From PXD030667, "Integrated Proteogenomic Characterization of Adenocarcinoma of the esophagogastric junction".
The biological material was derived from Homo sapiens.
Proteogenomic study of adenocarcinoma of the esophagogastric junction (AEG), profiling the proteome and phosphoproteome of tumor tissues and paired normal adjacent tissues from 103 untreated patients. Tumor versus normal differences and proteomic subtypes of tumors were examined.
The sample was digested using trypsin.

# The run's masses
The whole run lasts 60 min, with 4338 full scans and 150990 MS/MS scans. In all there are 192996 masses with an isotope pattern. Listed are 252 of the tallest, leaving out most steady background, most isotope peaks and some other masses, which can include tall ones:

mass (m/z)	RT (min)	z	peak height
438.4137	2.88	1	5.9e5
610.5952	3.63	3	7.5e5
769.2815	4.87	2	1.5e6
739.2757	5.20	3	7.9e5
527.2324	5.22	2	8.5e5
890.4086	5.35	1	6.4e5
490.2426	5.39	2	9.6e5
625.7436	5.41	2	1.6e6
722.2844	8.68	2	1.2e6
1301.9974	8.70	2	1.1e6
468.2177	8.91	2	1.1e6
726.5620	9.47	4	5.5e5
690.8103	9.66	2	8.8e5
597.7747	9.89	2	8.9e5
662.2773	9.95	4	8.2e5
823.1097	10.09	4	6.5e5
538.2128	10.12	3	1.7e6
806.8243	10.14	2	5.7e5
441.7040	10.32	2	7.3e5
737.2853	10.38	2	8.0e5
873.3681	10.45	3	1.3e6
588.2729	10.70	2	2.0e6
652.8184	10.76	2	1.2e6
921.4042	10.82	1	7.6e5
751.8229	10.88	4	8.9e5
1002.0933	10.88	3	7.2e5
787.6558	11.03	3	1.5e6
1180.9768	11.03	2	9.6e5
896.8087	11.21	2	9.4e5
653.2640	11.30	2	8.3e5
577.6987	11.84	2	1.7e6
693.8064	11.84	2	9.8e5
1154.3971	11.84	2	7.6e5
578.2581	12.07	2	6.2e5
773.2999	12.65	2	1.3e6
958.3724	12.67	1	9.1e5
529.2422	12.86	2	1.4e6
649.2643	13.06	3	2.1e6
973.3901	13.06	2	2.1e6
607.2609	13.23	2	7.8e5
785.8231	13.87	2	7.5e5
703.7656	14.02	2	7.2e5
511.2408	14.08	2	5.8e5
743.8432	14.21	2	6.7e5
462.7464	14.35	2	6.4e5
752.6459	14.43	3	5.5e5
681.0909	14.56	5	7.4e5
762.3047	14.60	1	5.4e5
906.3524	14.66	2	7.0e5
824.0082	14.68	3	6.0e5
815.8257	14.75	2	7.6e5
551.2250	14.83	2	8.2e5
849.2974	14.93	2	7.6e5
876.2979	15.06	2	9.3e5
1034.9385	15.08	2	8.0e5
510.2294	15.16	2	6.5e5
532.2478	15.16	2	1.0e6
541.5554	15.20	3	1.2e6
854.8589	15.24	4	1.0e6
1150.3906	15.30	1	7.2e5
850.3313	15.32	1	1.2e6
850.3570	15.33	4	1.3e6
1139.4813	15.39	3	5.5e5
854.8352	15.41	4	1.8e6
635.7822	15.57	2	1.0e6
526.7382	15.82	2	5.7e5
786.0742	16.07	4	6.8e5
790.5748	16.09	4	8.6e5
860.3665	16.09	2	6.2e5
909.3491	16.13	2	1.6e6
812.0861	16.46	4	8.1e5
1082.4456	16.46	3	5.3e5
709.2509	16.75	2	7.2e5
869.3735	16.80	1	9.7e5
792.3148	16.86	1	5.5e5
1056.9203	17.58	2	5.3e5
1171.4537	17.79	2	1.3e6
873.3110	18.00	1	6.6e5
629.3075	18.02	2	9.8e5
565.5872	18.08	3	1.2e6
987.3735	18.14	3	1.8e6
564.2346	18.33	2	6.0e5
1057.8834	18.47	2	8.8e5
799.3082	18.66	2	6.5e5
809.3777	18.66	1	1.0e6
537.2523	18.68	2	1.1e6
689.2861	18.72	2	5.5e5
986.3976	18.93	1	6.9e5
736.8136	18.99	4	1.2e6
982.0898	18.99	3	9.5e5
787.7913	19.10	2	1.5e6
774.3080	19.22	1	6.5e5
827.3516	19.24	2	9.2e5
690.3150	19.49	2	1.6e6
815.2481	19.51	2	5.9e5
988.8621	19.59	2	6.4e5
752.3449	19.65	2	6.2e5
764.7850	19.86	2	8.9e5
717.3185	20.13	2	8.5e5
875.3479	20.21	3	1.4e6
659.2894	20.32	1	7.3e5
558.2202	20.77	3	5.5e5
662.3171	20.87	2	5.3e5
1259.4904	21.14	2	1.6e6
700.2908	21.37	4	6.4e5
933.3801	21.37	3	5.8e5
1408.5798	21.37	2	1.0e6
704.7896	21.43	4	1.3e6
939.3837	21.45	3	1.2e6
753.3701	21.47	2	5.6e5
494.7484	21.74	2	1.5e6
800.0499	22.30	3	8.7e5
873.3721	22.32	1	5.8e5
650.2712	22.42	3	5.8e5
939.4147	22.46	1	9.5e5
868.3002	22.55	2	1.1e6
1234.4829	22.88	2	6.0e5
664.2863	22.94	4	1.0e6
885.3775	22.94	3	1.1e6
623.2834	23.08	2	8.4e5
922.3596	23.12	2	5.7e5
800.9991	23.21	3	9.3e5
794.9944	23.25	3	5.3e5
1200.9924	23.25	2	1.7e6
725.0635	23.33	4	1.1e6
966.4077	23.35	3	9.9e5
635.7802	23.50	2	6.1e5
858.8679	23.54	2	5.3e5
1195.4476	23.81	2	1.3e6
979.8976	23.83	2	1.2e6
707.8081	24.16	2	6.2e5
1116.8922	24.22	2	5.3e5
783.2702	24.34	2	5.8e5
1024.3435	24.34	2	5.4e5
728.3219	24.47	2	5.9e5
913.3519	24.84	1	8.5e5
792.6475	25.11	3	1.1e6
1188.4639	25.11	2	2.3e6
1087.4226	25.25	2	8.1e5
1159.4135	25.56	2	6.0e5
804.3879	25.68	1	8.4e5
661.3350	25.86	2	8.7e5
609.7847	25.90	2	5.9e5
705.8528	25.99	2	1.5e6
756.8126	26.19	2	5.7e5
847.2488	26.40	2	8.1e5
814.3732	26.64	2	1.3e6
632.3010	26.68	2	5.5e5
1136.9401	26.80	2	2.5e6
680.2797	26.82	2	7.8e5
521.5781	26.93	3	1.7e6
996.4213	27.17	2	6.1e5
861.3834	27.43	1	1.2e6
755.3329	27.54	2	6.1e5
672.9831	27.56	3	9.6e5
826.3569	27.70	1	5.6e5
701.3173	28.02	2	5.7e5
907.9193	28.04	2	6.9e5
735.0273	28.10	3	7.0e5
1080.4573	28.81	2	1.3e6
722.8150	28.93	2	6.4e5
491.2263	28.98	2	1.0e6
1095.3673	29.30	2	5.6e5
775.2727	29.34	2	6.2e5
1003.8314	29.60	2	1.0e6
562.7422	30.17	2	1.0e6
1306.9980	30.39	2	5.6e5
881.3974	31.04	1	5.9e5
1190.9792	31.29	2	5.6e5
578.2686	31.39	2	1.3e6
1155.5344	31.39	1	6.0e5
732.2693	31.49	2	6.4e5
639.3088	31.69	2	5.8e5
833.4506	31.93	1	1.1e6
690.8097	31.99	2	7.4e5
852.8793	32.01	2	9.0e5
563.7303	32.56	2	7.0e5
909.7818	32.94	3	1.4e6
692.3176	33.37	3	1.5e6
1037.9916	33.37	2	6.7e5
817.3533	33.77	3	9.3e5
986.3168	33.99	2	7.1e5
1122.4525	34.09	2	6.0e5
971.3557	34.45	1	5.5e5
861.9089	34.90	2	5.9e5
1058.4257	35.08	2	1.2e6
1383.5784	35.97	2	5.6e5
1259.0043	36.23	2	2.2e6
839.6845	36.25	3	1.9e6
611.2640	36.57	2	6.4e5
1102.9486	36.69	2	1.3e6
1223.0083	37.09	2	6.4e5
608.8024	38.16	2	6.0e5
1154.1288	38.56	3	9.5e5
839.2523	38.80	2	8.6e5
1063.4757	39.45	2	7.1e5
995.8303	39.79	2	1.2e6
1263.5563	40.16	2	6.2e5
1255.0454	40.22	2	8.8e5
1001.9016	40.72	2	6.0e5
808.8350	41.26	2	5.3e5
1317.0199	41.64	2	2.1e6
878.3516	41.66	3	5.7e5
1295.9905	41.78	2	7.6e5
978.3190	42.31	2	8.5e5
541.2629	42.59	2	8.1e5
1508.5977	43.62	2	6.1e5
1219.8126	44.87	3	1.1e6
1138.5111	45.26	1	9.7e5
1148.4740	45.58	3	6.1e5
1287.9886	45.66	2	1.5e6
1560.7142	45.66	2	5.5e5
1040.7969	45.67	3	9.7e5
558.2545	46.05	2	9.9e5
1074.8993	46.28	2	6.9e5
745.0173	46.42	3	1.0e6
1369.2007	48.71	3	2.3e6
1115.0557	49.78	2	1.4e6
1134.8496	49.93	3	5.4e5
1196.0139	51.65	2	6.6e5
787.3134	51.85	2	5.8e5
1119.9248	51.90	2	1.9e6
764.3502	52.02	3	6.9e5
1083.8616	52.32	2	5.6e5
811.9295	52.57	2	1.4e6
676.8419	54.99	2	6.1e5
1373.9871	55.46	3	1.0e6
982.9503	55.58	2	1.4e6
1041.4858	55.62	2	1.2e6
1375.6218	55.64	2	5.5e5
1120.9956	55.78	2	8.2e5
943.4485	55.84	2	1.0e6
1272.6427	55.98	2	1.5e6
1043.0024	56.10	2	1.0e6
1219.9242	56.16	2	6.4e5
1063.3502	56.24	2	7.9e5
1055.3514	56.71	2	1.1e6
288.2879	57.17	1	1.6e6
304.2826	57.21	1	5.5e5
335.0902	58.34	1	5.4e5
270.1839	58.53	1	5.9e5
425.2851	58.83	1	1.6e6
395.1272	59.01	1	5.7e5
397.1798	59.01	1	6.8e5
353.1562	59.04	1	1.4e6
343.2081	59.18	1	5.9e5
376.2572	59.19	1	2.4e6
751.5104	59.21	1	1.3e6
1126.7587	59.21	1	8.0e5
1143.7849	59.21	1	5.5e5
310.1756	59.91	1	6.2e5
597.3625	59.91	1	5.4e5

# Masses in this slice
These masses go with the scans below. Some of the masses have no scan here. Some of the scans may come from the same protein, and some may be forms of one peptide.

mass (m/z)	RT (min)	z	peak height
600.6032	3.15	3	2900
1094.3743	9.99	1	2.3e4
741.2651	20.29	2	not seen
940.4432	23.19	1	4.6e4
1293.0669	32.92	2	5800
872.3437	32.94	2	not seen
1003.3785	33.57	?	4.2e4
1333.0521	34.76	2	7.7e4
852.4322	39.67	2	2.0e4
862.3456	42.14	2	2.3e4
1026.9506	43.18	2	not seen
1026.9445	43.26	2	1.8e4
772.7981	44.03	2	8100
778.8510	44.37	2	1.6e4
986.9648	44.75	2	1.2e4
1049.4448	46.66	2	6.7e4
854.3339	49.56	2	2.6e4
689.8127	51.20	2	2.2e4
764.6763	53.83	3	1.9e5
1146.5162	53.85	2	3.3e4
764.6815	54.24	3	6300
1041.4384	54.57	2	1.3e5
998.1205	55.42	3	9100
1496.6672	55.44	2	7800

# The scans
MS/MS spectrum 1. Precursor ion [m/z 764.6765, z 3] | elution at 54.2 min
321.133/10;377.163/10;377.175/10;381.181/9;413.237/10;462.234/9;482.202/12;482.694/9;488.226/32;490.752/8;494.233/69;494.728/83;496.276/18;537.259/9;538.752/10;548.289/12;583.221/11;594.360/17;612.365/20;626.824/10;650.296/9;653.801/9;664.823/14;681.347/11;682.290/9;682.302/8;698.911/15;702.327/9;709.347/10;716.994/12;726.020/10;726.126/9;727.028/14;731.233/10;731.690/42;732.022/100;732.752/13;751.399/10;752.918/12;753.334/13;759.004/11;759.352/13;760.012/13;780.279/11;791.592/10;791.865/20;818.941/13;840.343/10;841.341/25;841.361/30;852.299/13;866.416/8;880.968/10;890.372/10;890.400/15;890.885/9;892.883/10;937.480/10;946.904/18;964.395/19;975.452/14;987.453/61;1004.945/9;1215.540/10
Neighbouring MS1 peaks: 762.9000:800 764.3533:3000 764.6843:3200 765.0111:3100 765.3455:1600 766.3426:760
Peak annotations:
* 321.13 = b3-H3PO4
* 377.18 = b7-H3PO4 2+
* 381.18 = y6 2+
* 413.24 = int(AILD)
* 482.69 = b8 2+
* 494.23 = y8 2+
* 583.22 = b5-H3PO4
* 664.82 = y11 2+
* 682.29 = b6-H3PO4
* 732.02 = precursor-H3PO4 3+
* 753.33 = b7-H3PO4
* 759.00 = precursor-NH3 3+
* 780.28 = b6
* 866.42 = b8-H3PO4
* 890.40 = y7
* 937.48 = y16 2+
* 964.40 = b8
* 987.45 = y8
Leading candidate: S(ph)HNDFVAILDLPEGEHQYK
Chance of being right: 0.90
From: 5'-AMP-activated protein kinase subunit beta-2 (PRKAB2, O43741)

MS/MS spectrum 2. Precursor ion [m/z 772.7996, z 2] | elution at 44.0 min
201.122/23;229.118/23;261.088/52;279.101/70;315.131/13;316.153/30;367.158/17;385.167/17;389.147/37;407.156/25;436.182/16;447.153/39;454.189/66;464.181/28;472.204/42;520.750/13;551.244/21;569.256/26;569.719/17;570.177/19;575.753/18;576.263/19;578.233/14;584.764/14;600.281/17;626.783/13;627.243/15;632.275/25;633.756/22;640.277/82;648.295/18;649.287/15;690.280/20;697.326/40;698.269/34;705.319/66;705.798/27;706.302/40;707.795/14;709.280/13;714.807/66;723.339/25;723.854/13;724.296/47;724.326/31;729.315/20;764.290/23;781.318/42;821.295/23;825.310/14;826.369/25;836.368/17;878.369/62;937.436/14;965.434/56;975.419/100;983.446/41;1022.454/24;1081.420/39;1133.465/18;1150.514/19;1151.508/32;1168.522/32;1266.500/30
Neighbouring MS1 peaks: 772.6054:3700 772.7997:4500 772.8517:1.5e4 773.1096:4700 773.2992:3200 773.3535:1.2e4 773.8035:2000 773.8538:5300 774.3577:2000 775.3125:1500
Peak annotations:
* 201.12 = a2
* 229.12 = b2
* 261.09 = y2-H2O
* 279.10 = y2
* 315.13 = int(GQE)
* 316.15 = b3
* 385.17 = b4-H2O
* 389.15 = y3-H2O
* 407.16 = y3
* 447.15 = y4-NH3
* 464.18 = y4
* 472.20 = b5-H3PO4
* 569.26 = b6-H3PO4
* 570.18 = b5
* 627.24 = y5
* 723.34 = b8-H3PO4
* 724.30 = y6
* 764.29 = b7
* 781.32 = y7
* 821.30 = b8
* 878.37 = y8
* 975.42 = y9
* 983.45 = b10-H3PO4
* 1081.42 = b10
* 1168.52 = b12-H3PO4
* 1266.50 = b12
Leading candidate: DLSSS(ph)PPGPYGQEM
Chance of being right: 0.55
Also possible: DLSS(ph)SPPGPYGQEM - 0.35; DLS(ph)SSPPGPYGQEM - 0.05
The fragments leave the site open.
From: 5'-AMP-activated protein kinase subunit beta-2 (PRKAB2, O43741)

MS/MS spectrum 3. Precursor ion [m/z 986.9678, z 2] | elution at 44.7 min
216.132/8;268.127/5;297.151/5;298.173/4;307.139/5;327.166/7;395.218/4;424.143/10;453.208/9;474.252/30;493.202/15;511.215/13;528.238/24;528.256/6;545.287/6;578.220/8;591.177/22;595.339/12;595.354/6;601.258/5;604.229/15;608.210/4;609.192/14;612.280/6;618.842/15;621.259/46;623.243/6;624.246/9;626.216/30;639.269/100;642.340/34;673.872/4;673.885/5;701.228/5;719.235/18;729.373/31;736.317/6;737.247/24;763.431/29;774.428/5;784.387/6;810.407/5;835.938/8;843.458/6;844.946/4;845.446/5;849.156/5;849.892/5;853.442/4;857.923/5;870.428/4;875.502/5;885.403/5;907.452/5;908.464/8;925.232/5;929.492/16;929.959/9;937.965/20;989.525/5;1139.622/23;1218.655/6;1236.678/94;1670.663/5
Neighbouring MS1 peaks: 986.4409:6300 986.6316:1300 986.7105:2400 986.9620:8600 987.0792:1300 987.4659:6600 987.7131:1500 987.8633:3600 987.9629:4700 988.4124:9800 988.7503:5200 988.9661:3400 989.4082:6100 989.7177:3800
Peak annotations:
* 298.17 = int(PLS)
* 327.17 = int(PTQ)
* 474.25 = y4
* 511.22 = b6-H3PO4
* 528.26 = y5-NH3
* 545.29 = y5
* 591.18 = b6-H2O
* 595.34 = int(PPLSLS)
* 609.19 = b6
* 618.84 = y12 2+
* 639.27 = b7-H3PO4
* 642.34 = y6
* 673.87 = y13-H2O 2+
* 719.24 = b7-H2O
* 729.37 = y7
* 736.32 = b8-H3PO4
* 737.25 = b7
* 844.95 = y17-H3PO4 2+
* 845.45 = y17-H3PO4 2+ 13C
* 885.40 = y17-NH3 2+
* 929.49 = y9
* 937.97 = precursor-H3PO4 2+
* 1139.62 = y11
* 1218.66 = y12-H2O
* 1236.68 = y12
Leading candidate: ADS(ph)GPTQPPLSLSPAPETK
Chance of being right: 0.80
Also possible: ADSGPT(ph)QPPLSLSPAPETK - 0.20
The fragments leave the site open.
From: Protein transport protein Sec16A (SEC16A, O15027)

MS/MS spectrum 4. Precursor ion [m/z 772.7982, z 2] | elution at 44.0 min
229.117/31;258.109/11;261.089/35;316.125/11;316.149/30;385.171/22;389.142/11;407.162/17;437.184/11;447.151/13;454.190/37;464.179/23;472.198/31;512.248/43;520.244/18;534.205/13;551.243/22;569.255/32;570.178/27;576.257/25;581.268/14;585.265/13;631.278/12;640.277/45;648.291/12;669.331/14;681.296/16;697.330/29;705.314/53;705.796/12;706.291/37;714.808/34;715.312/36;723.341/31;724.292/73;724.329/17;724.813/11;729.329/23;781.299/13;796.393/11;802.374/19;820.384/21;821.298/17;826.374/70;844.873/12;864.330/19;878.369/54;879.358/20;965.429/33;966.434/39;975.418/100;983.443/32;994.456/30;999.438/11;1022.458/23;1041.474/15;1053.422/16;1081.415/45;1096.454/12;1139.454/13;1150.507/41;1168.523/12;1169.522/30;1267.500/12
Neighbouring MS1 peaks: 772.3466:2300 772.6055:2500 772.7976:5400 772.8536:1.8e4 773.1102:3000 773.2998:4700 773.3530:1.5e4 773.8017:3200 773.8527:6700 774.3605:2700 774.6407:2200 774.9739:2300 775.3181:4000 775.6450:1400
Peak annotations:
* 229.12 = b2
* 258.11 = int(QE)
* 261.09 = y2-H2O
* 316.15 = b3
* 385.17 = b4-H2O
* 389.14 = y3-H2O
* 407.16 = y3
* 447.15 = y4-NH3
* 464.18 = y4
* 472.20 = b5-H3PO4
* 512.25 = int(PPGPY)
* 569.26 = b6-H3PO4
* 570.18 = b5
* 706.29 = y6-H2O
* 724.29 = y6
* 820.38 = b9-H3PO4
* 821.30 = b8
* 878.37 = y8
* 975.42 = y9
* 983.44 = b10-H3PO4
* 1053.42 = a10
* 1081.42 = b10
* 1168.52 = b12-H3PO4
Leading candidate: DLSSS(ph)PPGPYGQEM
Chance of being right: 0.55
Also possible: DLSS(ph)SPPGPYGQEM - 0.35; DLS(ph)SSPPGPYGQEM - 0.05
The fragments leave the site open.
From: 5'-AMP-activated protein kinase subunit beta-2 (PRKAB2, O43741)

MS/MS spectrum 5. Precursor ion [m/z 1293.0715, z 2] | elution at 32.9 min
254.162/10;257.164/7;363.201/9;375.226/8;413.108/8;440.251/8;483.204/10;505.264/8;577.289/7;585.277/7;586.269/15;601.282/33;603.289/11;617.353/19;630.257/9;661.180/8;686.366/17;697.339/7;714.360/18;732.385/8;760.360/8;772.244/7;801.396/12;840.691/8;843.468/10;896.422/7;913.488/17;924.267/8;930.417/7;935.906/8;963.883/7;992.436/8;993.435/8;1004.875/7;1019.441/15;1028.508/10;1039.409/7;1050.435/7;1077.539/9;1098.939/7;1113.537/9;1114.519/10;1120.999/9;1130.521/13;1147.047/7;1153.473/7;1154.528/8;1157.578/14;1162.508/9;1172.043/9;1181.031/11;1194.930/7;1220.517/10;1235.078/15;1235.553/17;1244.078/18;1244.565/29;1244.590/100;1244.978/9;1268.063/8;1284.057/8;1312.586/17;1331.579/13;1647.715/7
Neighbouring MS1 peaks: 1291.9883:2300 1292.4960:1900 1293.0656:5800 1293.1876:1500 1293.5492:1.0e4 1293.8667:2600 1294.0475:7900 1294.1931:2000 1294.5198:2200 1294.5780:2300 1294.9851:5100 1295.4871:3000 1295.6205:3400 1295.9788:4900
Peak annotations:
* 375.23 = y3
* 601.28 = b5
* 617.35 = y5
* 697.34 = b6-NH3
* 714.36 = b6
* 732.39 = y6
* 801.40 = y7-H3PO4
* 913.49 = b8
* 935.91 = b17-H3PO4 2+
* 992.44 = b18-H3PO4 2+
* 1028.51 = b9
* 1050.44 = y18 2+
* 1113.54 = b20-H3PO4 2+
* 1130.52 = y20-H3PO4 2+
* 1157.58 = b10
* 1162.51 = b20 2+
* 1220.52 = y21-NH3 2+
* 1244.08 = precursor-H3PO4 2+
* 1284.06 = precursor-H2O 2+
Leading candidate: KVEEDLKADEPSSEES(ph)DLEIDK
Chance of being right: 0.65
Also possible: KVEEDLKADEPS(ph)SEESDLEIDK - 0.15; KVEEDLKADEPSS(ph)EESDLEIDK - 0.15
The fragments leave the site open.
From: Putative protein FAM10A4 (ST13P4, Q8IZP2) (or a close relative)

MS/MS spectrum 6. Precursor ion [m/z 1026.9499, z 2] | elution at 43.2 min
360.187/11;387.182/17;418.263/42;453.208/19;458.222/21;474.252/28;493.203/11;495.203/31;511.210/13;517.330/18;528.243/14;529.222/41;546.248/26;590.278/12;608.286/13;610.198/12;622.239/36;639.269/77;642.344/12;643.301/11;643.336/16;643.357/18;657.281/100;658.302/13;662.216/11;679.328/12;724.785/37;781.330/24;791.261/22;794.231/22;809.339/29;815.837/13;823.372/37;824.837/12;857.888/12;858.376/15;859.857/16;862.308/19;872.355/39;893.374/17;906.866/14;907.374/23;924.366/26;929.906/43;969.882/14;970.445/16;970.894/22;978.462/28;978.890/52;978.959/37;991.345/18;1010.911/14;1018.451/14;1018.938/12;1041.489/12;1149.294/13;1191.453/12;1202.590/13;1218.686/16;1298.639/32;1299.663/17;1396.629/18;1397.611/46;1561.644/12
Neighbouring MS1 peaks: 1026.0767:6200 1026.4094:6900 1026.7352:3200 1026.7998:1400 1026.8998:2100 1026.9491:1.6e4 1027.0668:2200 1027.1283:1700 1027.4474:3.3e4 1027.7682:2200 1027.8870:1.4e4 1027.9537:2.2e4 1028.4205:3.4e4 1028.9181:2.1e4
Peak annotations:
* 474.25 = y4
* 511.21 = b6-H2O
* 529.22 = b6
* 639.27 = b7-H2O
* 642.34 = y6
* 657.28 = b7
* 809.34 = y7
* 1298.64 = y12-H3PO4
* 1396.63 = y12
* 1561.64 = b15-H2O
Leading candidate: ADSGPTQPPLS(ph)LS(ph)PAPETK
Chance of being right: 0.90
From: Protein transport protein Sec16A (SEC16A, O15027)

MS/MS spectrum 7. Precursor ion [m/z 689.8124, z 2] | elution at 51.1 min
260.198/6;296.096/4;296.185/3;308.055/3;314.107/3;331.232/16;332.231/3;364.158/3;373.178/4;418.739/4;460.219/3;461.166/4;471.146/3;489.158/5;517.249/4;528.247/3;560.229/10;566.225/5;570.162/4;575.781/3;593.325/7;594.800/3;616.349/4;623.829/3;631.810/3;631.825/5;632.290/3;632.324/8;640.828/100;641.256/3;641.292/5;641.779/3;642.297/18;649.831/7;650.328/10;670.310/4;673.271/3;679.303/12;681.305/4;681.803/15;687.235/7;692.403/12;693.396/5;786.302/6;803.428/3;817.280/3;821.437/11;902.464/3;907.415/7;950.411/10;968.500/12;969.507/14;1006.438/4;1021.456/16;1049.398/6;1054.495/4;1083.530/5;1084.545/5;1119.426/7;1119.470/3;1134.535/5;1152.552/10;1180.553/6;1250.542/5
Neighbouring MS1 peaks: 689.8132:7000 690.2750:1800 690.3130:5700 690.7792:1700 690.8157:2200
Peak annotations:
* 260.20 = y2
* 296.10 = b2
* 331.23 = y3
* 460.22 = b4-H3PO4
* 560.23 = b9 2+
* 593.33 = y5
* 640.83 = precursor-H3PO4 2+
* 681.31 = precursor-NH3 2+
* 687.24 = b5
* 692.40 = y6
* 786.30 = b6
* 803.43 = y7-H2O
* 821.44 = y7
* 950.41 = b8-H3PO4
* 968.50 = y8
* 969.51 = y8 13C
* 1021.46 = b9-H3PO4
* 1083.53 = y9
* 1119.43 = b9
* 1134.54 = b10-H3PO4
* 1152.55 = y10-H3PO4
* 1250.54 = y10
Leading candidate: KS(ph)DFEVFDALK
Chance of being right: 0.99
From: 5'-AMP-activated protein kinase subunit beta-2 (PRKAB2, O43741)

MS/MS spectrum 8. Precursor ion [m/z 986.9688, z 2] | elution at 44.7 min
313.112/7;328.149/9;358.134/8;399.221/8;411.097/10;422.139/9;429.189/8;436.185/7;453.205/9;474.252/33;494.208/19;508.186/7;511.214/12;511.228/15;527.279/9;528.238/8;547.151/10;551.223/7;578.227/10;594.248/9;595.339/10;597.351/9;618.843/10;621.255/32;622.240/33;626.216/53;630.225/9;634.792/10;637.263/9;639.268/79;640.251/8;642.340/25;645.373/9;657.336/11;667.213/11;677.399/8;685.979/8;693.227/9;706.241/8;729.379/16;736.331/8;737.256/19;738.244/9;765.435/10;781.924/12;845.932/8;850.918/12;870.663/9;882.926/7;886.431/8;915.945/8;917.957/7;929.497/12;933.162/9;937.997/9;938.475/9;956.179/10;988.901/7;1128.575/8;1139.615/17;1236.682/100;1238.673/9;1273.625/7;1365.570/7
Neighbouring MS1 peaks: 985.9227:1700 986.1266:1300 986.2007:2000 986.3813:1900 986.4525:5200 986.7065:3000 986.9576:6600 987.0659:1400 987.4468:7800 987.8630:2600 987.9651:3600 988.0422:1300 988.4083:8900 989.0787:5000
Relative to scan 6, the neutral mass is about 79.96 Da lighter. Recurring here: that scan's y4 and y6. Shifted by that mass: that scan's y7 to 729.38.
Peak annotations:
* 313.11 = b4-H3PO4
* 328.15 = int(PET)
* 411.10 = b4
* 474.25 = y4
* 511.21 = b6-H3PO4
* 527.28 = y5-H2O
* 618.84 = y12 2+
* 639.27 = b7-H3PO4
* 642.34 = y6
* 729.38 = y7
* 736.33 = b8-H3PO4
* 737.26 = b7
* 781.92 = y15 2+
* 929.50 = y9
* 938.00 = precursor-H3PO4 2+
* 1139.62 = y11
* 1236.68 = y12
Leading candidate: ADS(ph)GPTQPPLSLSPAPETK
Chance of being right: 0.85
From: Protein transport protein Sec16A (SEC16A, O15027)

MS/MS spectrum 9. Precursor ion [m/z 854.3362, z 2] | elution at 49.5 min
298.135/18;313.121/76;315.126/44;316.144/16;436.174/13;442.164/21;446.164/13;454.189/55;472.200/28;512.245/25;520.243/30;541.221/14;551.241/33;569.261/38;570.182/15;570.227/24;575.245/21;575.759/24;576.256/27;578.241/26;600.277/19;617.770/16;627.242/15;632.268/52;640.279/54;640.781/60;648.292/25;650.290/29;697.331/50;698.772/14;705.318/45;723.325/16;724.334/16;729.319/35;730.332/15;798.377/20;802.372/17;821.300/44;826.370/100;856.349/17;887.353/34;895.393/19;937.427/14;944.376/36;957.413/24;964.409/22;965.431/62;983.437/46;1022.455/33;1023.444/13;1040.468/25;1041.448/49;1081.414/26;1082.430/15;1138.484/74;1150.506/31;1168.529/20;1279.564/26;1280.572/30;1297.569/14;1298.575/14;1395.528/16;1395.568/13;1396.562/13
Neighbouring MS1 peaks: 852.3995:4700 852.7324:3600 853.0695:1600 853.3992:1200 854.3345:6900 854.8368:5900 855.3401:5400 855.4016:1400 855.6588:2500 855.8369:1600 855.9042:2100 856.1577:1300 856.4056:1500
Peak annotations:
* 298.14 = b3-H2O
* 313.12 = y2
* 315.13 = int(GQE)
* 442.16 = y3
* 472.20 = b5-H3PO4
* 569.26 = b6-H3PO4
* 570.18 = b5
* 570.23 = y4
* 575.25 = int(PYGQE)
* 600.28 = int(PGPYGQ)
* 627.24 = y5
* 723.33 = b8-H3PO4
* 821.30 = b8
* 887.35 = y7
* 944.38 = y8
* 983.44 = b10-H3PO4
* 1023.44 = y9-H2O
* 1040.47 = b11-H3PO4
* 1041.45 = y9
* 1081.41 = b10
* 1138.48 = y10
* 1168.53 = b12-H3PO4
* 1297.57 = b13-H3PO4
* 1298.58 = b13-H3PO4 13C
* 1395.53 = b13
Leading candidate: DLSSS(ph)PPGPYGQEMY
Chance of being right: 0.55
Also possible: DLS(ph)SSPPGPYGQEMY - 0.30; DLSS(ph)SPPGPYGQEMY - 0.15
The fragments leave the site open.
From: 5'-AMP-activated protein kinase subunit beta-2 (PRKAB2, O43741)

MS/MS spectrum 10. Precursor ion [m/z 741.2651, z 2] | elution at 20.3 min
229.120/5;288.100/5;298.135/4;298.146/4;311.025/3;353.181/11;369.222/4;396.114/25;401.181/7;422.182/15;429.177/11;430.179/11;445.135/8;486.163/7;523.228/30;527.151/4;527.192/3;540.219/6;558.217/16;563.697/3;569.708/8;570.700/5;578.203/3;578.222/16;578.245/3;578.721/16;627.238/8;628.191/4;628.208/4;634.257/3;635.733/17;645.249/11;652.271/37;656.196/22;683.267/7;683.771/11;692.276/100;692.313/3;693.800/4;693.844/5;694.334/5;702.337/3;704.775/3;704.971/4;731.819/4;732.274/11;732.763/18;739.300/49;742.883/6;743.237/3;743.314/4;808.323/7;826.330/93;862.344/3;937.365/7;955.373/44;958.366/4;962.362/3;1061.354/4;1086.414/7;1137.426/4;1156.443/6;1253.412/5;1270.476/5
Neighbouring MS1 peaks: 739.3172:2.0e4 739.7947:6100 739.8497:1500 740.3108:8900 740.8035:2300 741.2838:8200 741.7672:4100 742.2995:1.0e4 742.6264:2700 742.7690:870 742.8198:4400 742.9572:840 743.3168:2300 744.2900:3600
Peak annotations:
* 229.12 = b2
* 298.14 = b3-H3PO4
* 396.11 = b3
* 422.18 = y3
* 429.18 = b4-H3PO4
* 523.23 = y4
* 527.15 = b4
* 558.22 = b5-H3PO4
* 578.22 = y10-H3PO4 2+
* 578.72 = y10-H3PO4 2+ 13C
* 634.26 = y5-H2O
* 635.73 = y11-H3PO4 2+
* 645.25 = b6-H3PO4
* 652.27 = y5
* 656.20 = b5
* 692.28 = precursor-H3PO4 2+
* 739.30 = y6
* 743.24 = b6
* 808.32 = y7-H2O
* 826.33 = y7
* 937.37 = y8-H2O
* 955.37 = y8
* 962.36 = b9-H3PO4
* 1086.41 = y9
* 1253.41 = y10
* 1270.48 = y11-H3PO4
Leading candidate: LDS(ph)MESSETSC(cam)R
Chance of being right: 0.99
From: 5'-AMP-activated protein kinase subunit beta-2 (PRKAB2, O43741)

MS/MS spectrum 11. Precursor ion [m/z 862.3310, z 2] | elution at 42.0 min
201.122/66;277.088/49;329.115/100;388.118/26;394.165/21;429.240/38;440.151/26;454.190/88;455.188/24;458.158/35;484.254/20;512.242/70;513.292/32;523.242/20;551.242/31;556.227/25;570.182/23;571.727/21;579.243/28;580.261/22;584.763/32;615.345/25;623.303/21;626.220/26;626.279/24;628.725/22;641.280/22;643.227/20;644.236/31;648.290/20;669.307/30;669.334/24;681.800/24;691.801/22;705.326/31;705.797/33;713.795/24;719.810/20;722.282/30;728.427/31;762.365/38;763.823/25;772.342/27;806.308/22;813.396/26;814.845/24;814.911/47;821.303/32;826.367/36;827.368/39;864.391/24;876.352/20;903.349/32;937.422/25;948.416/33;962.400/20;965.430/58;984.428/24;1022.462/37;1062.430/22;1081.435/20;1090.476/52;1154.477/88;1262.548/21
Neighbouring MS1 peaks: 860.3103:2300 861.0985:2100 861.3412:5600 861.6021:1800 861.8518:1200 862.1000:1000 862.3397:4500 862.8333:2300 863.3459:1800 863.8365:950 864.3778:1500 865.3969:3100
Peak annotations:
* 201.12 = a2
* 329.12 = y2
* 440.15 = y3-H2O
* 458.16 = y3
* 570.18 = b5
* 643.23 = y5
* 722.28 = int(PYGQEM(ox))
* 806.31 = y6
* 821.30 = b8
* 903.35 = y7
* 1090.48 = y10-CH4SO
* 1154.48 = y10
Leading candidate: DLSSS(ph)PPGPYGQEM(ox)Y
Chance of being right: 0.35
Also possible: DLS(ph)SSPPGPYGQEM(ox)Y - 0.10; DLSS(ph)SPPGPYGQEM(ox)Y - 0.10
The fragments leave the site open.
From: 5'-AMP-activated protein kinase subunit beta-2 (PRKAB2, O43741), if the peptide is right

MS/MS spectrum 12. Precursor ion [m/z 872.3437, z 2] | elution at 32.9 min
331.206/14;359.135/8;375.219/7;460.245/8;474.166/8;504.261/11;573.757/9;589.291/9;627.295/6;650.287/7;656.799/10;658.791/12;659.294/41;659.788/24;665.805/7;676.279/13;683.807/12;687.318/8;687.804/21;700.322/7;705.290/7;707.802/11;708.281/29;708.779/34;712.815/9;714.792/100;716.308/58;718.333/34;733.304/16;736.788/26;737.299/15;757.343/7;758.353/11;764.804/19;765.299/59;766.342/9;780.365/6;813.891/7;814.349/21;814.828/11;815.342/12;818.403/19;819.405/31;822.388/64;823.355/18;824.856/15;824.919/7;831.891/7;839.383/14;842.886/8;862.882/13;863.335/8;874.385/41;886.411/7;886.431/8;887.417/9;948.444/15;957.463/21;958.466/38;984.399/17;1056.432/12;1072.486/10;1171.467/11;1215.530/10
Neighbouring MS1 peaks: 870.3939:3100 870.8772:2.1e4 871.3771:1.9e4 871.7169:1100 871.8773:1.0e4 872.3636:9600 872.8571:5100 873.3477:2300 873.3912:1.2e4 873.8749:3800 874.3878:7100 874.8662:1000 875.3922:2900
Peak annotations:
* 375.22 = y3
* 504.26 = y4
* 573.76 = y10-H3PO4 2+
* 665.81 = y12-H3PO4 2+
* 714.79 = y12 2+
* 819.41 = y7
* 823.36 = precursor-H3PO4 2+
* 863.34 = precursor-H2O 2+
* 948.44 = y8
Leading candidate: ADEPSS(ph)EESDLEIDK
Chance of being right: 0.75
Also possible: ADEPS(ph)SEESDLEIDK - 0.15
The fragments leave the site open.
From: Putative protein FAM10A4 (ST13P4, Q8IZP2) (or a close relative)

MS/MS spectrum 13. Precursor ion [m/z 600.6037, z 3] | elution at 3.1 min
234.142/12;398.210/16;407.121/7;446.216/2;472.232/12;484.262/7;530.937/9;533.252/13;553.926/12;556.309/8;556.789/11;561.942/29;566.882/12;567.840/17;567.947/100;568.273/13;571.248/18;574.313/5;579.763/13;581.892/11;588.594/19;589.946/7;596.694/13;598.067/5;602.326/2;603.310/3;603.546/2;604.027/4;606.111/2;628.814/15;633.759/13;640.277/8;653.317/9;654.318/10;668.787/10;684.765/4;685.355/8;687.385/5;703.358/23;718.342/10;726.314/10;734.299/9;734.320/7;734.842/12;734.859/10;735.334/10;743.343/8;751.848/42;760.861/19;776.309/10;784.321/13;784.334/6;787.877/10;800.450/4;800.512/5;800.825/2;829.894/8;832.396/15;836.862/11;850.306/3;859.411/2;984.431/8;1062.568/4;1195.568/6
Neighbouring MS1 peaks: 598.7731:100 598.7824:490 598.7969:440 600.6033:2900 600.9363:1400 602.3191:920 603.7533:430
Peak annotations:
* 234.14 = y2
* 446.22 = y4
* 472.23 = y8-NH3 2+
* 556.31 = y5-H2O
* 567.95 = precursor-H3PO4 3+
* 571.25 = y9 2+
* 574.31 = y5
* 628.81 = b11-H3PO4 2+
* 668.79 = b11-H2O 2+
* 685.36 = y6-H2O
* 703.36 = y6
* 726.31 = b12 2+
* 734.84 = b13-H3PO4 2+
* 751.85 = y13-H3PO4 2+
* 800.83 = y13 2+
* 832.40 = y7
Leading candidate: AKSEENT(ph)KEEKPDSK
Chance of being right: 0.65
Also possible: AKS(ph)EENTKEEKPDSK - 0.35
The fragments leave the site open.
From: Putative protein FAM10A4 (ST13P4, Q8IZP2) (or a close relative)

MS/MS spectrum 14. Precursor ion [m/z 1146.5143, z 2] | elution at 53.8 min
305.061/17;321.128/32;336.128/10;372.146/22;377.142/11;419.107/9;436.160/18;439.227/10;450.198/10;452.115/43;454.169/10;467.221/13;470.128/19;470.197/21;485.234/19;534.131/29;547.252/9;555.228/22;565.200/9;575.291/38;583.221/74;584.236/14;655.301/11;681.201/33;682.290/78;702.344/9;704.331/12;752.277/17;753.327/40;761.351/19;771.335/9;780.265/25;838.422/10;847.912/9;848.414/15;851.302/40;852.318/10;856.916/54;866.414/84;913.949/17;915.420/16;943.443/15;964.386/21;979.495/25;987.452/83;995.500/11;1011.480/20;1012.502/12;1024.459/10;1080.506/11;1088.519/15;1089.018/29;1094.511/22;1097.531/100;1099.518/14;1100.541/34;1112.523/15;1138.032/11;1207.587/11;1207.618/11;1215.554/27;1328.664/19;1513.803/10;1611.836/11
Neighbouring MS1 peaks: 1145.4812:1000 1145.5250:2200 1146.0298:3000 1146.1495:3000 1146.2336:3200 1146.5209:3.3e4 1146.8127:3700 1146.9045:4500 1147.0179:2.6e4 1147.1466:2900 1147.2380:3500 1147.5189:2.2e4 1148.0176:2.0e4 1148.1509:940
The same neutral mass as scan 1, at another charge and at about the same time. Shared peaks include scan 1's b6, b8 and y8.
Peak annotations:
* 305.06 = b2
* 321.13 = b3-H3PO4
* 377.14 = int(NDF)
* 419.11 = b3
* 436.16 = b4-H3PO4
* 534.13 = b4
* 575.29 = y4
* 583.22 = b5-H3PO4
* 681.20 = b5
* 682.29 = b6-H3PO4
* 704.33 = y5
* 753.33 = b7-H3PO4
* 761.35 = y6
* 780.27 = b6
* 851.30 = b7
* 866.41 = b8-H3PO4
* 964.39 = b8
* 979.50 = b9-H3PO4
* 987.45 = y8
* 1024.46 = b18-H3PO4 2+
* 1094.51 = b10-H3PO4
* 1097.53 = precursor-H3PO4 2+
* 1100.54 = y9
* 1207.62 = b11-H3PO4
* 1215.55 = y10
* 1611.84 = y14
Leading candidate: S(ph)HNDFVAILDLPEGEHQYK
Chance of being right: 0.99
From: 5'-AMP-activated protein kinase subunit beta-2 (PRKAB2, O43741)

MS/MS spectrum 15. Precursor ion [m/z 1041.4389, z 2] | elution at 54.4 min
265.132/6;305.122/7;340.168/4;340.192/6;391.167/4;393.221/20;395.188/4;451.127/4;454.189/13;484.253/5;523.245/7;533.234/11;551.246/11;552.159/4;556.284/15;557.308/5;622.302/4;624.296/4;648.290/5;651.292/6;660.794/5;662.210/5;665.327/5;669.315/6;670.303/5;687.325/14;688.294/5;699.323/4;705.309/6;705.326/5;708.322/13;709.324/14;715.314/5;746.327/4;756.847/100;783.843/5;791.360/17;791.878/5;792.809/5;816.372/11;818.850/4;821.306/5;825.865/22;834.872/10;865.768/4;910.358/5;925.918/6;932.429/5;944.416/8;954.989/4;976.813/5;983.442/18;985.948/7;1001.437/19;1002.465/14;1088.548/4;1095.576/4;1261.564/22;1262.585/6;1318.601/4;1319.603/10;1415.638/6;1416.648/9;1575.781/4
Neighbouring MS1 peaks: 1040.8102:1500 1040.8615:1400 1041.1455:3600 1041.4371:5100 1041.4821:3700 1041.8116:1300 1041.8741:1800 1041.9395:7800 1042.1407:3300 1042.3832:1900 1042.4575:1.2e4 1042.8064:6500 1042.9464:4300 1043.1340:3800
Peak annotations:
* 393.22 = y3
* 556.28 = y4
* 651.29 = y11-NH3 2+
* 670.30 = y5-NH3
* 687.33 = y5
* 699.32 = y12-H2O 2+
* 708.32 = y12 2+
* 756.85 = y13 2+
* 791.36 = y14-H3PO4 2+
* 816.37 = y6
* 821.31 = b8
* 834.87 = y15-H3PO4 2+
* 944.42 = y7
* 983.44 = b10-H3PO4
* 1001.44 = y8
* 1261.56 = y10
* 1318.60 = y11
* 1415.64 = y12
* 1416.65 = y12 13C
Leading candidate: DLSSS(ph)PPGPYGQEMYAFR
Chance of being right: 0.95
From: 5'-AMP-activated protein kinase subunit beta-2 (PRKAB2, O43741)

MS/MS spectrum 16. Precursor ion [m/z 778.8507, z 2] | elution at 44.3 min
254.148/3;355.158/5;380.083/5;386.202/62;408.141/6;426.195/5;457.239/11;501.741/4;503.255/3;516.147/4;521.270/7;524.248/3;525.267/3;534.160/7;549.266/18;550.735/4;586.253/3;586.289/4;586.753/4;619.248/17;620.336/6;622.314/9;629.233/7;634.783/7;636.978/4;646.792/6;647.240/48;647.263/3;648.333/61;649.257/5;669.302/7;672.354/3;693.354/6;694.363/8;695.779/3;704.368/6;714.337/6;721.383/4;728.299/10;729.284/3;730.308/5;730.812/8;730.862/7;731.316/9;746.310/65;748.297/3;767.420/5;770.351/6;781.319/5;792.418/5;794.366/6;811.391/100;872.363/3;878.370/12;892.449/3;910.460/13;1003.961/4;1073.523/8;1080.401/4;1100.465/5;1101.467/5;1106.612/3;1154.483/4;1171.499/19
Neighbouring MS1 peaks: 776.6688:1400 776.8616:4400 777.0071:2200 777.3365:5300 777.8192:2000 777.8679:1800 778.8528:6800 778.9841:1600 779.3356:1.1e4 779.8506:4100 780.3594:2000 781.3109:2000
Peak annotations:
* 254.15 = int(PVG)
* 355.16 = int(PQE)
* 380.08 = b3
* 386.20 = y4
* 426.20 = int(PQEA)
* 457.24 = y5
* 516.15 = b5-H2O
* 534.16 = b5
* 549.27 = b6-H3PO4
* 619.25 = a6
* 622.31 = int(PQEAPV)
* 629.23 = b6-H2O
* 647.24 = b6
* 648.33 = b7-H3PO4
* 714.34 = y7
* 728.30 = b7-H2O
* 746.31 = b7
* 794.37 = y8-NH3
* 811.39 = y8
* 892.45 = y9-H2O
* 910.46 = y9
* 1073.52 = b11-H3PO4
* 1100.47 = b10
* 1101.47 = b10 13C
* 1154.48 = b11-NH3
* 1171.50 = b11
Leading candidate: S(ph)PDPGIVPQEAPVGN
Chance of being right: 0.99
From: Protein transport protein Sec16A (SEC16A, O15027)

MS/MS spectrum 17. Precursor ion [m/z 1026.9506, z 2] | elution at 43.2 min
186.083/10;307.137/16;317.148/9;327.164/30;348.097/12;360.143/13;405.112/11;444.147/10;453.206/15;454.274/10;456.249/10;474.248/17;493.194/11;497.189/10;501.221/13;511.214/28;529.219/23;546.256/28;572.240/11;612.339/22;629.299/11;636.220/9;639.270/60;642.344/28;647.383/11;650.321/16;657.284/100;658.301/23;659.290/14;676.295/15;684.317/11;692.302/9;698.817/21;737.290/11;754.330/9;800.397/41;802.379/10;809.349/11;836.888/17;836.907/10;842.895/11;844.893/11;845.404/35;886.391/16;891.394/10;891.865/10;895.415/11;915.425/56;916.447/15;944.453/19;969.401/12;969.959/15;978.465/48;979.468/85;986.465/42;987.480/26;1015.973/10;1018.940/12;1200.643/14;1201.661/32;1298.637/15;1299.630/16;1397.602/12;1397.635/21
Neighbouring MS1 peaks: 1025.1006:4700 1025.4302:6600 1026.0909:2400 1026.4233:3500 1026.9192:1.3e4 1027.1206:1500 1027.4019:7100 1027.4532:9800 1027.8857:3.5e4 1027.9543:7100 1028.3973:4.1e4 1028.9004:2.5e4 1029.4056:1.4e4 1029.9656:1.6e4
The same precursor as scan 6 and at about the same time. Shared peaks include scan 6's b6, b7, y4, y6 and y7.
Peak annotations:
* 327.16 = int(PTQ)
* 456.25 = y4-H2O
* 474.25 = y4
* 511.21 = b6-H2O
* 529.22 = b6
* 639.27 = b7-H2O
* 642.34 = y6
* 657.28 = b7
* 698.82 = y12 2+
* 754.33 = b8
* 809.35 = y7
* 1298.64 = y12-H3PO4
* 1299.63 = y12-H3PO4 13C
Leading candidate: ADSGPTQPPLS(ph)LS(ph)PAPETK
Chance of being right: 0.90
From: Protein transport protein Sec16A (SEC16A, O15027)

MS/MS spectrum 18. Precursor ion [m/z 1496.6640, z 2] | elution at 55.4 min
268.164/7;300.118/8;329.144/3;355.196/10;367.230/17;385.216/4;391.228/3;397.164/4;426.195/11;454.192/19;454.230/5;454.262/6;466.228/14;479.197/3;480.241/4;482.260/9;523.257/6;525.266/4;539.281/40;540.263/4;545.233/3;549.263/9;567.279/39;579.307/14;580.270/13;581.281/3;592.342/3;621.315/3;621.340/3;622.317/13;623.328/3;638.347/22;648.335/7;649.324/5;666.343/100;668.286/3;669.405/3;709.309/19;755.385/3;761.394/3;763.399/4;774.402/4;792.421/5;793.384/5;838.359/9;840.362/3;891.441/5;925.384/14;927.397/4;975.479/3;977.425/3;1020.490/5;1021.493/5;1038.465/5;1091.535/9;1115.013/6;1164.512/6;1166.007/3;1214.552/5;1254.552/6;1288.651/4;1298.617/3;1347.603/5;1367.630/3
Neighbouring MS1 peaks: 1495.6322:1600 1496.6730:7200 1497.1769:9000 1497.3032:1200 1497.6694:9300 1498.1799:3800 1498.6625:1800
Peak annotations:
* 268.16 = int(PGI)
* 300.12 = b3
* 329.14 = int(QEA)
* 367.23 = int(PGIV)
* 397.16 = b4
* 426.20 = a5
* 454.19 = b5
* 454.23 = int(VPQE)
* 466.23 = y4
* 480.24 = int(PDPGI)
* 539.28 = a6
* 549.26 = b6-H2O
* 567.28 = b6
* 579.31 = int(PDPGIV)
* 580.27 = y5
* 592.34 = int(PGIVPQ)
* 622.32 = int(PQEAPV)
* 638.35 = a7
* 648.34 = b7-H2O
* 666.34 = b7
* 709.31 = y6
* 763.40 = b8
* 838.36 = y7
* 891.44 = b9
* 925.38 = y8
* 1020.49 = b10
* 1021.49 = b10 13C
* 1038.47 = y9
* 1091.54 = b11
* 1115.01 = y21-H3PO4 2+
* 1254.55 = y11
* 1298.62 = y24 2+
* 1367.63 = y12
Leading candidate: SPDPGIVPQEAPVGNS(ph)LSELSEENFDGK
Chance of being right: 0.98
From: Protein transport protein Sec16A (SEC16A, O15027)

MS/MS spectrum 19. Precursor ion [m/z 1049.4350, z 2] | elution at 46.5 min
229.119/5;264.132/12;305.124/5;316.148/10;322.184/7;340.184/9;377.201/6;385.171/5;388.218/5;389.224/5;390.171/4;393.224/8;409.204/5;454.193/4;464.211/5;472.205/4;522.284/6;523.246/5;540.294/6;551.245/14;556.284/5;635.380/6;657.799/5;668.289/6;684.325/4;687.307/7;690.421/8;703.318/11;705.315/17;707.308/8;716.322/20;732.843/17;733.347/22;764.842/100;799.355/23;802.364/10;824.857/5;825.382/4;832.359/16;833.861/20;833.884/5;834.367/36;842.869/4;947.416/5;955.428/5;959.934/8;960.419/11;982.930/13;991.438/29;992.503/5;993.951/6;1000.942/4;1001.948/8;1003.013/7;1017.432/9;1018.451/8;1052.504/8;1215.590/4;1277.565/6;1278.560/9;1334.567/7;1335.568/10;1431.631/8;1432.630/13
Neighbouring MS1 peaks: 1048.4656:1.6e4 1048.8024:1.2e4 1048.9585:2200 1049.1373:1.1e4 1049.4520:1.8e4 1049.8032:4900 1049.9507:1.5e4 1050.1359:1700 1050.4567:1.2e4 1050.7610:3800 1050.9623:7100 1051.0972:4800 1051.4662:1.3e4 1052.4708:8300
Compared with scan 15, this peptide measures about 15.99 Da heavier. Shared peaks include that scan's y3 and y4. Moved by the same mass: that scan's y5 to 703.32, y6 to 832.36, y7 to 960.42, y8 to 1017.43, y10 to 1277.57.
Peak annotations:
* 229.12 = b2
* 316.15 = b3
* 322.18 = y2
* 385.17 = b4-H2O
* 393.22 = y3
* 472.21 = b5-H3PO4
* 556.28 = y4
* 703.32 = y5
* 707.31 = y12-H2O 2+
* 716.32 = y12 2+
* 732.84 = y13-CH4SO 2+
* 733.35 = y13-CH4SO 2+ 13C
* 764.84 = y13 2+
* 799.36 = y14-H3PO4 2+
* 832.36 = y6
* 842.87 = y15-H3PO4 2+
* 960.42 = y7
* 1017.43 = y8
* 1277.57 = y10
* 1278.56 = y10 13C
* 1334.57 = y11
* 1335.57 = y11 13C
* 1431.63 = y12
* 1432.63 = y12 13C
Leading candidate: DLSSS(ph)PPGPYGQEM(ox)YAFR
Chance of being right: 0.95
From: 5'-AMP-activated protein kinase subunit beta-2 (PRKAB2, O43741)

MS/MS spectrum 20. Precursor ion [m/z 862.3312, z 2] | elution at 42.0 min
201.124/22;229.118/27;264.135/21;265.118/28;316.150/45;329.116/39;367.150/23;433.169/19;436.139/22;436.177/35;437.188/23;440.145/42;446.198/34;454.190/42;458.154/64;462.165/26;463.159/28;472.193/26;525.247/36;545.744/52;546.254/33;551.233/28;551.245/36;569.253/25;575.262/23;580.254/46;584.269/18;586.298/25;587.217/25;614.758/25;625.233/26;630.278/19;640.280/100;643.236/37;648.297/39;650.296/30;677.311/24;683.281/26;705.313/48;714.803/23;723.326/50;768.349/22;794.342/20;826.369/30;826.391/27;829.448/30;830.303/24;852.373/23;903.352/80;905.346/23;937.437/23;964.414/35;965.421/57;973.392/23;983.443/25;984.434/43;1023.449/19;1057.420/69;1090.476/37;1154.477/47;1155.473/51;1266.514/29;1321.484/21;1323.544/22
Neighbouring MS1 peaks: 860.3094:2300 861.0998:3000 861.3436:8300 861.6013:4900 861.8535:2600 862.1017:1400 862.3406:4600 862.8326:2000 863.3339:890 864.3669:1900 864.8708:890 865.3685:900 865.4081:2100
Against scan 19, this peptide measures about 374.21 Da lighter. Recurring here: that scan's b2 and b3. Moved by the same mass: that scan's y5 to 329.12 (y2 here), y6 to 458.15 (y3 here), y8 to 643.24 (y5 here), y10 to 903.35 (y7 here), y12 to 1057.42 (y9 here).
Peak annotations:
* 201.12 = a2
* 229.12 = b2
* 265.12 = y2-CH4SO
* 316.15 = b3
* 329.12 = y2
* 440.15 = y3-H2O
* 458.15 = y3
* 462.17 = int(GQEM(ox))
* 569.25 = b6-H3PO4
* 625.23 = y5-H2O
* 643.24 = y5
* 723.33 = b8-H3PO4
* 903.35 = y7
* 983.44 = b10-H3PO4
* 1057.42 = y9
* 1090.48 = y10-CH4SO
* 1154.48 = y10
* 1155.47 = y10 13C
* 1266.51 = b12
* 1321.48 = y11
Leading candidate: DLSSS(ph)PPGPYGQEM(ox)Y
Chance of being right: 0.85
Also possible: DLSS(ph)SPPGPYGQEM(ox)Y - 0.10
The fragments leave the site open.
From: 5'-AMP-activated protein kinase subunit beta-2 (PRKAB2, O43741)

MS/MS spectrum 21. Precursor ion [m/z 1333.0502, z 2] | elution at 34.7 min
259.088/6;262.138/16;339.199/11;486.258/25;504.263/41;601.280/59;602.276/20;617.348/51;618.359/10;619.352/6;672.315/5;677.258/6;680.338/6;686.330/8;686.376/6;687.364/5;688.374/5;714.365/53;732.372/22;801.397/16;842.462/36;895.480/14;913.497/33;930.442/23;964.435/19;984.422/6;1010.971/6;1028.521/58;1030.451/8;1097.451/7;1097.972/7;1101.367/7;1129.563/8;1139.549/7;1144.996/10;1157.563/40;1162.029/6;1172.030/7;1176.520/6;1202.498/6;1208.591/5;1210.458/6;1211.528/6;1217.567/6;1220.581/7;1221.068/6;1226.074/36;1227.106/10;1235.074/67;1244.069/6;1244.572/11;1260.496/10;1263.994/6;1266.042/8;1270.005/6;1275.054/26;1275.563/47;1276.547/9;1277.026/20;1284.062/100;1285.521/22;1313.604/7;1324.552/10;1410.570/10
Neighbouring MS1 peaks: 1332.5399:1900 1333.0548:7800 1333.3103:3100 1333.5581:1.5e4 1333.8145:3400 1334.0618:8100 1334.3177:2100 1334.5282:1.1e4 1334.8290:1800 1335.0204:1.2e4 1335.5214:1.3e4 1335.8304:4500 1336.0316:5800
Peak annotations:
* 262.14 = y2
* 339.20 = b3-H2O
* 486.26 = b4
* 504.26 = y4
* 601.28 = b5
* 617.35 = y5
* 714.37 = b6
* 732.37 = y6
* 801.40 = y7-H3PO4
* 842.46 = b7
* 895.48 = b8-H2O
* 913.50 = b8
* 930.44 = y8-H3PO4
* 1028.52 = b9
* 1129.56 = a10
* 1139.55 = b10-H2O
* 1157.56 = b10
* 1202.50 = b20 2+
* 1210.46 = y20-H2O 2+
* 1260.50 = y21-NH3 2+
* 1284.06 = precursor-H3PO4 2+
* 1324.55 = precursor-NH3 2+
* 1410.57 = y12-H3PO4
Leading candidate: KVEEDLKADEPS(ph)SEES(ph)DLEIDK
Chance of being right: 0.70
Also possible: KVEEDLKADEPSS(ph)EES(ph)DLEIDK - 0.25
The fragments leave the site open.
From: Putative protein FAM10A4 (ST13P4, Q8IZP2) (or a close relative)

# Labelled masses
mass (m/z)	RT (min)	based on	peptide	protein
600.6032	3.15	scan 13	AKSEENT(ph)KEEKPDSK (site uncertain)	ST13P4 (or a close relative)
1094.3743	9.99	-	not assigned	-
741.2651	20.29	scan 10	LDS(ph)MESSETSC(cam)R	PRKAB2
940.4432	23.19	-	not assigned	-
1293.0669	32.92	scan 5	KVEEDLKADEPSSEES(ph)DLEIDK (site uncertain)	ST13P4 (or a close relative)
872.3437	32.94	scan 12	ADEPSS(ph)EESDLEIDK (site uncertain)	ST13P4 (or a close relative)
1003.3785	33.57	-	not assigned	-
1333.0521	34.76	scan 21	KVEEDLKADEPS(ph)SEES(ph)DLEIDK (site uncertain)	ST13P4 (or a close relative)
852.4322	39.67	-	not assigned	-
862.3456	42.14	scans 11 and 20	DLSSS(ph)PPGPYGQEM(ox)Y (site uncertain)	PRKAB2
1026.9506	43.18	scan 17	ADSGPTQPPLS(ph)LS(ph)PAPETK	SEC16A
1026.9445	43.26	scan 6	ADSGPTQPPLS(ph)LS(ph)PAPETK	SEC16A
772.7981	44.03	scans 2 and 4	DLSSS(ph)PPGPYGQEM (site uncertain)	PRKAB2
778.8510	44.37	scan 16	S(ph)PDPGIVPQEAPVGN	SEC16A
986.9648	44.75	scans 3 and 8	ADS(ph)GPTQPPLSLSPAPETK	SEC16A
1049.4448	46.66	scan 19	DLSSS(ph)PPGPYGQEM(ox)YAFR	PRKAB2
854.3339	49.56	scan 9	DLSSS(ph)PPGPYGQEMY (site uncertain)	PRKAB2
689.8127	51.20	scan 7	KS(ph)DFEVFDALK	PRKAB2
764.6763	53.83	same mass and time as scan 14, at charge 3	S(ph)HNDFVAILDLPEGEHQYK	PRKAB2
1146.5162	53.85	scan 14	S(ph)HNDFVAILDLPEGEHQYK	PRKAB2
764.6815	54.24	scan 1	S(ph)HNDFVAILDLPEGEHQYK	PRKAB2
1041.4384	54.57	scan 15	DLSSS(ph)PPGPYGQEMYAFR	PRKAB2
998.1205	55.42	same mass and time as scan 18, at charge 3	SPDPGIVPQEAPVGNS(ph)LSELSEENFDGK	SEC16A
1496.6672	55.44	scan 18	SPDPGIVPQEAPVGNS(ph)LSELSEENFDGK	SEC16A

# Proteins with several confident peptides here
- Scans 1, 2, 4, 7, 9, 10, 14, 15, 19 and 20: 6 peptides of 5'-AMP-activated protein kinase subunit beta-2 (PRKAB2, O43741). These scans cover residues 108-126 and 157-197 of its 272 residues. Scan 11 may belong here too.
- Scans 3, 6, 8, 16, 17 and 18: 3 peptides of Protein transport protein Sec16A (SEC16A, O15027). These scans cover residues 2022-2049 and 2071-2089 of its 2357 residues.
- Scans 5, 12, 13 and 21: 3 peptides of Putative protein FAM10A4 (ST13P4, Q8IZP2). These scans cover residues 46-81 of its 240 residues. Each could also come from a close relative.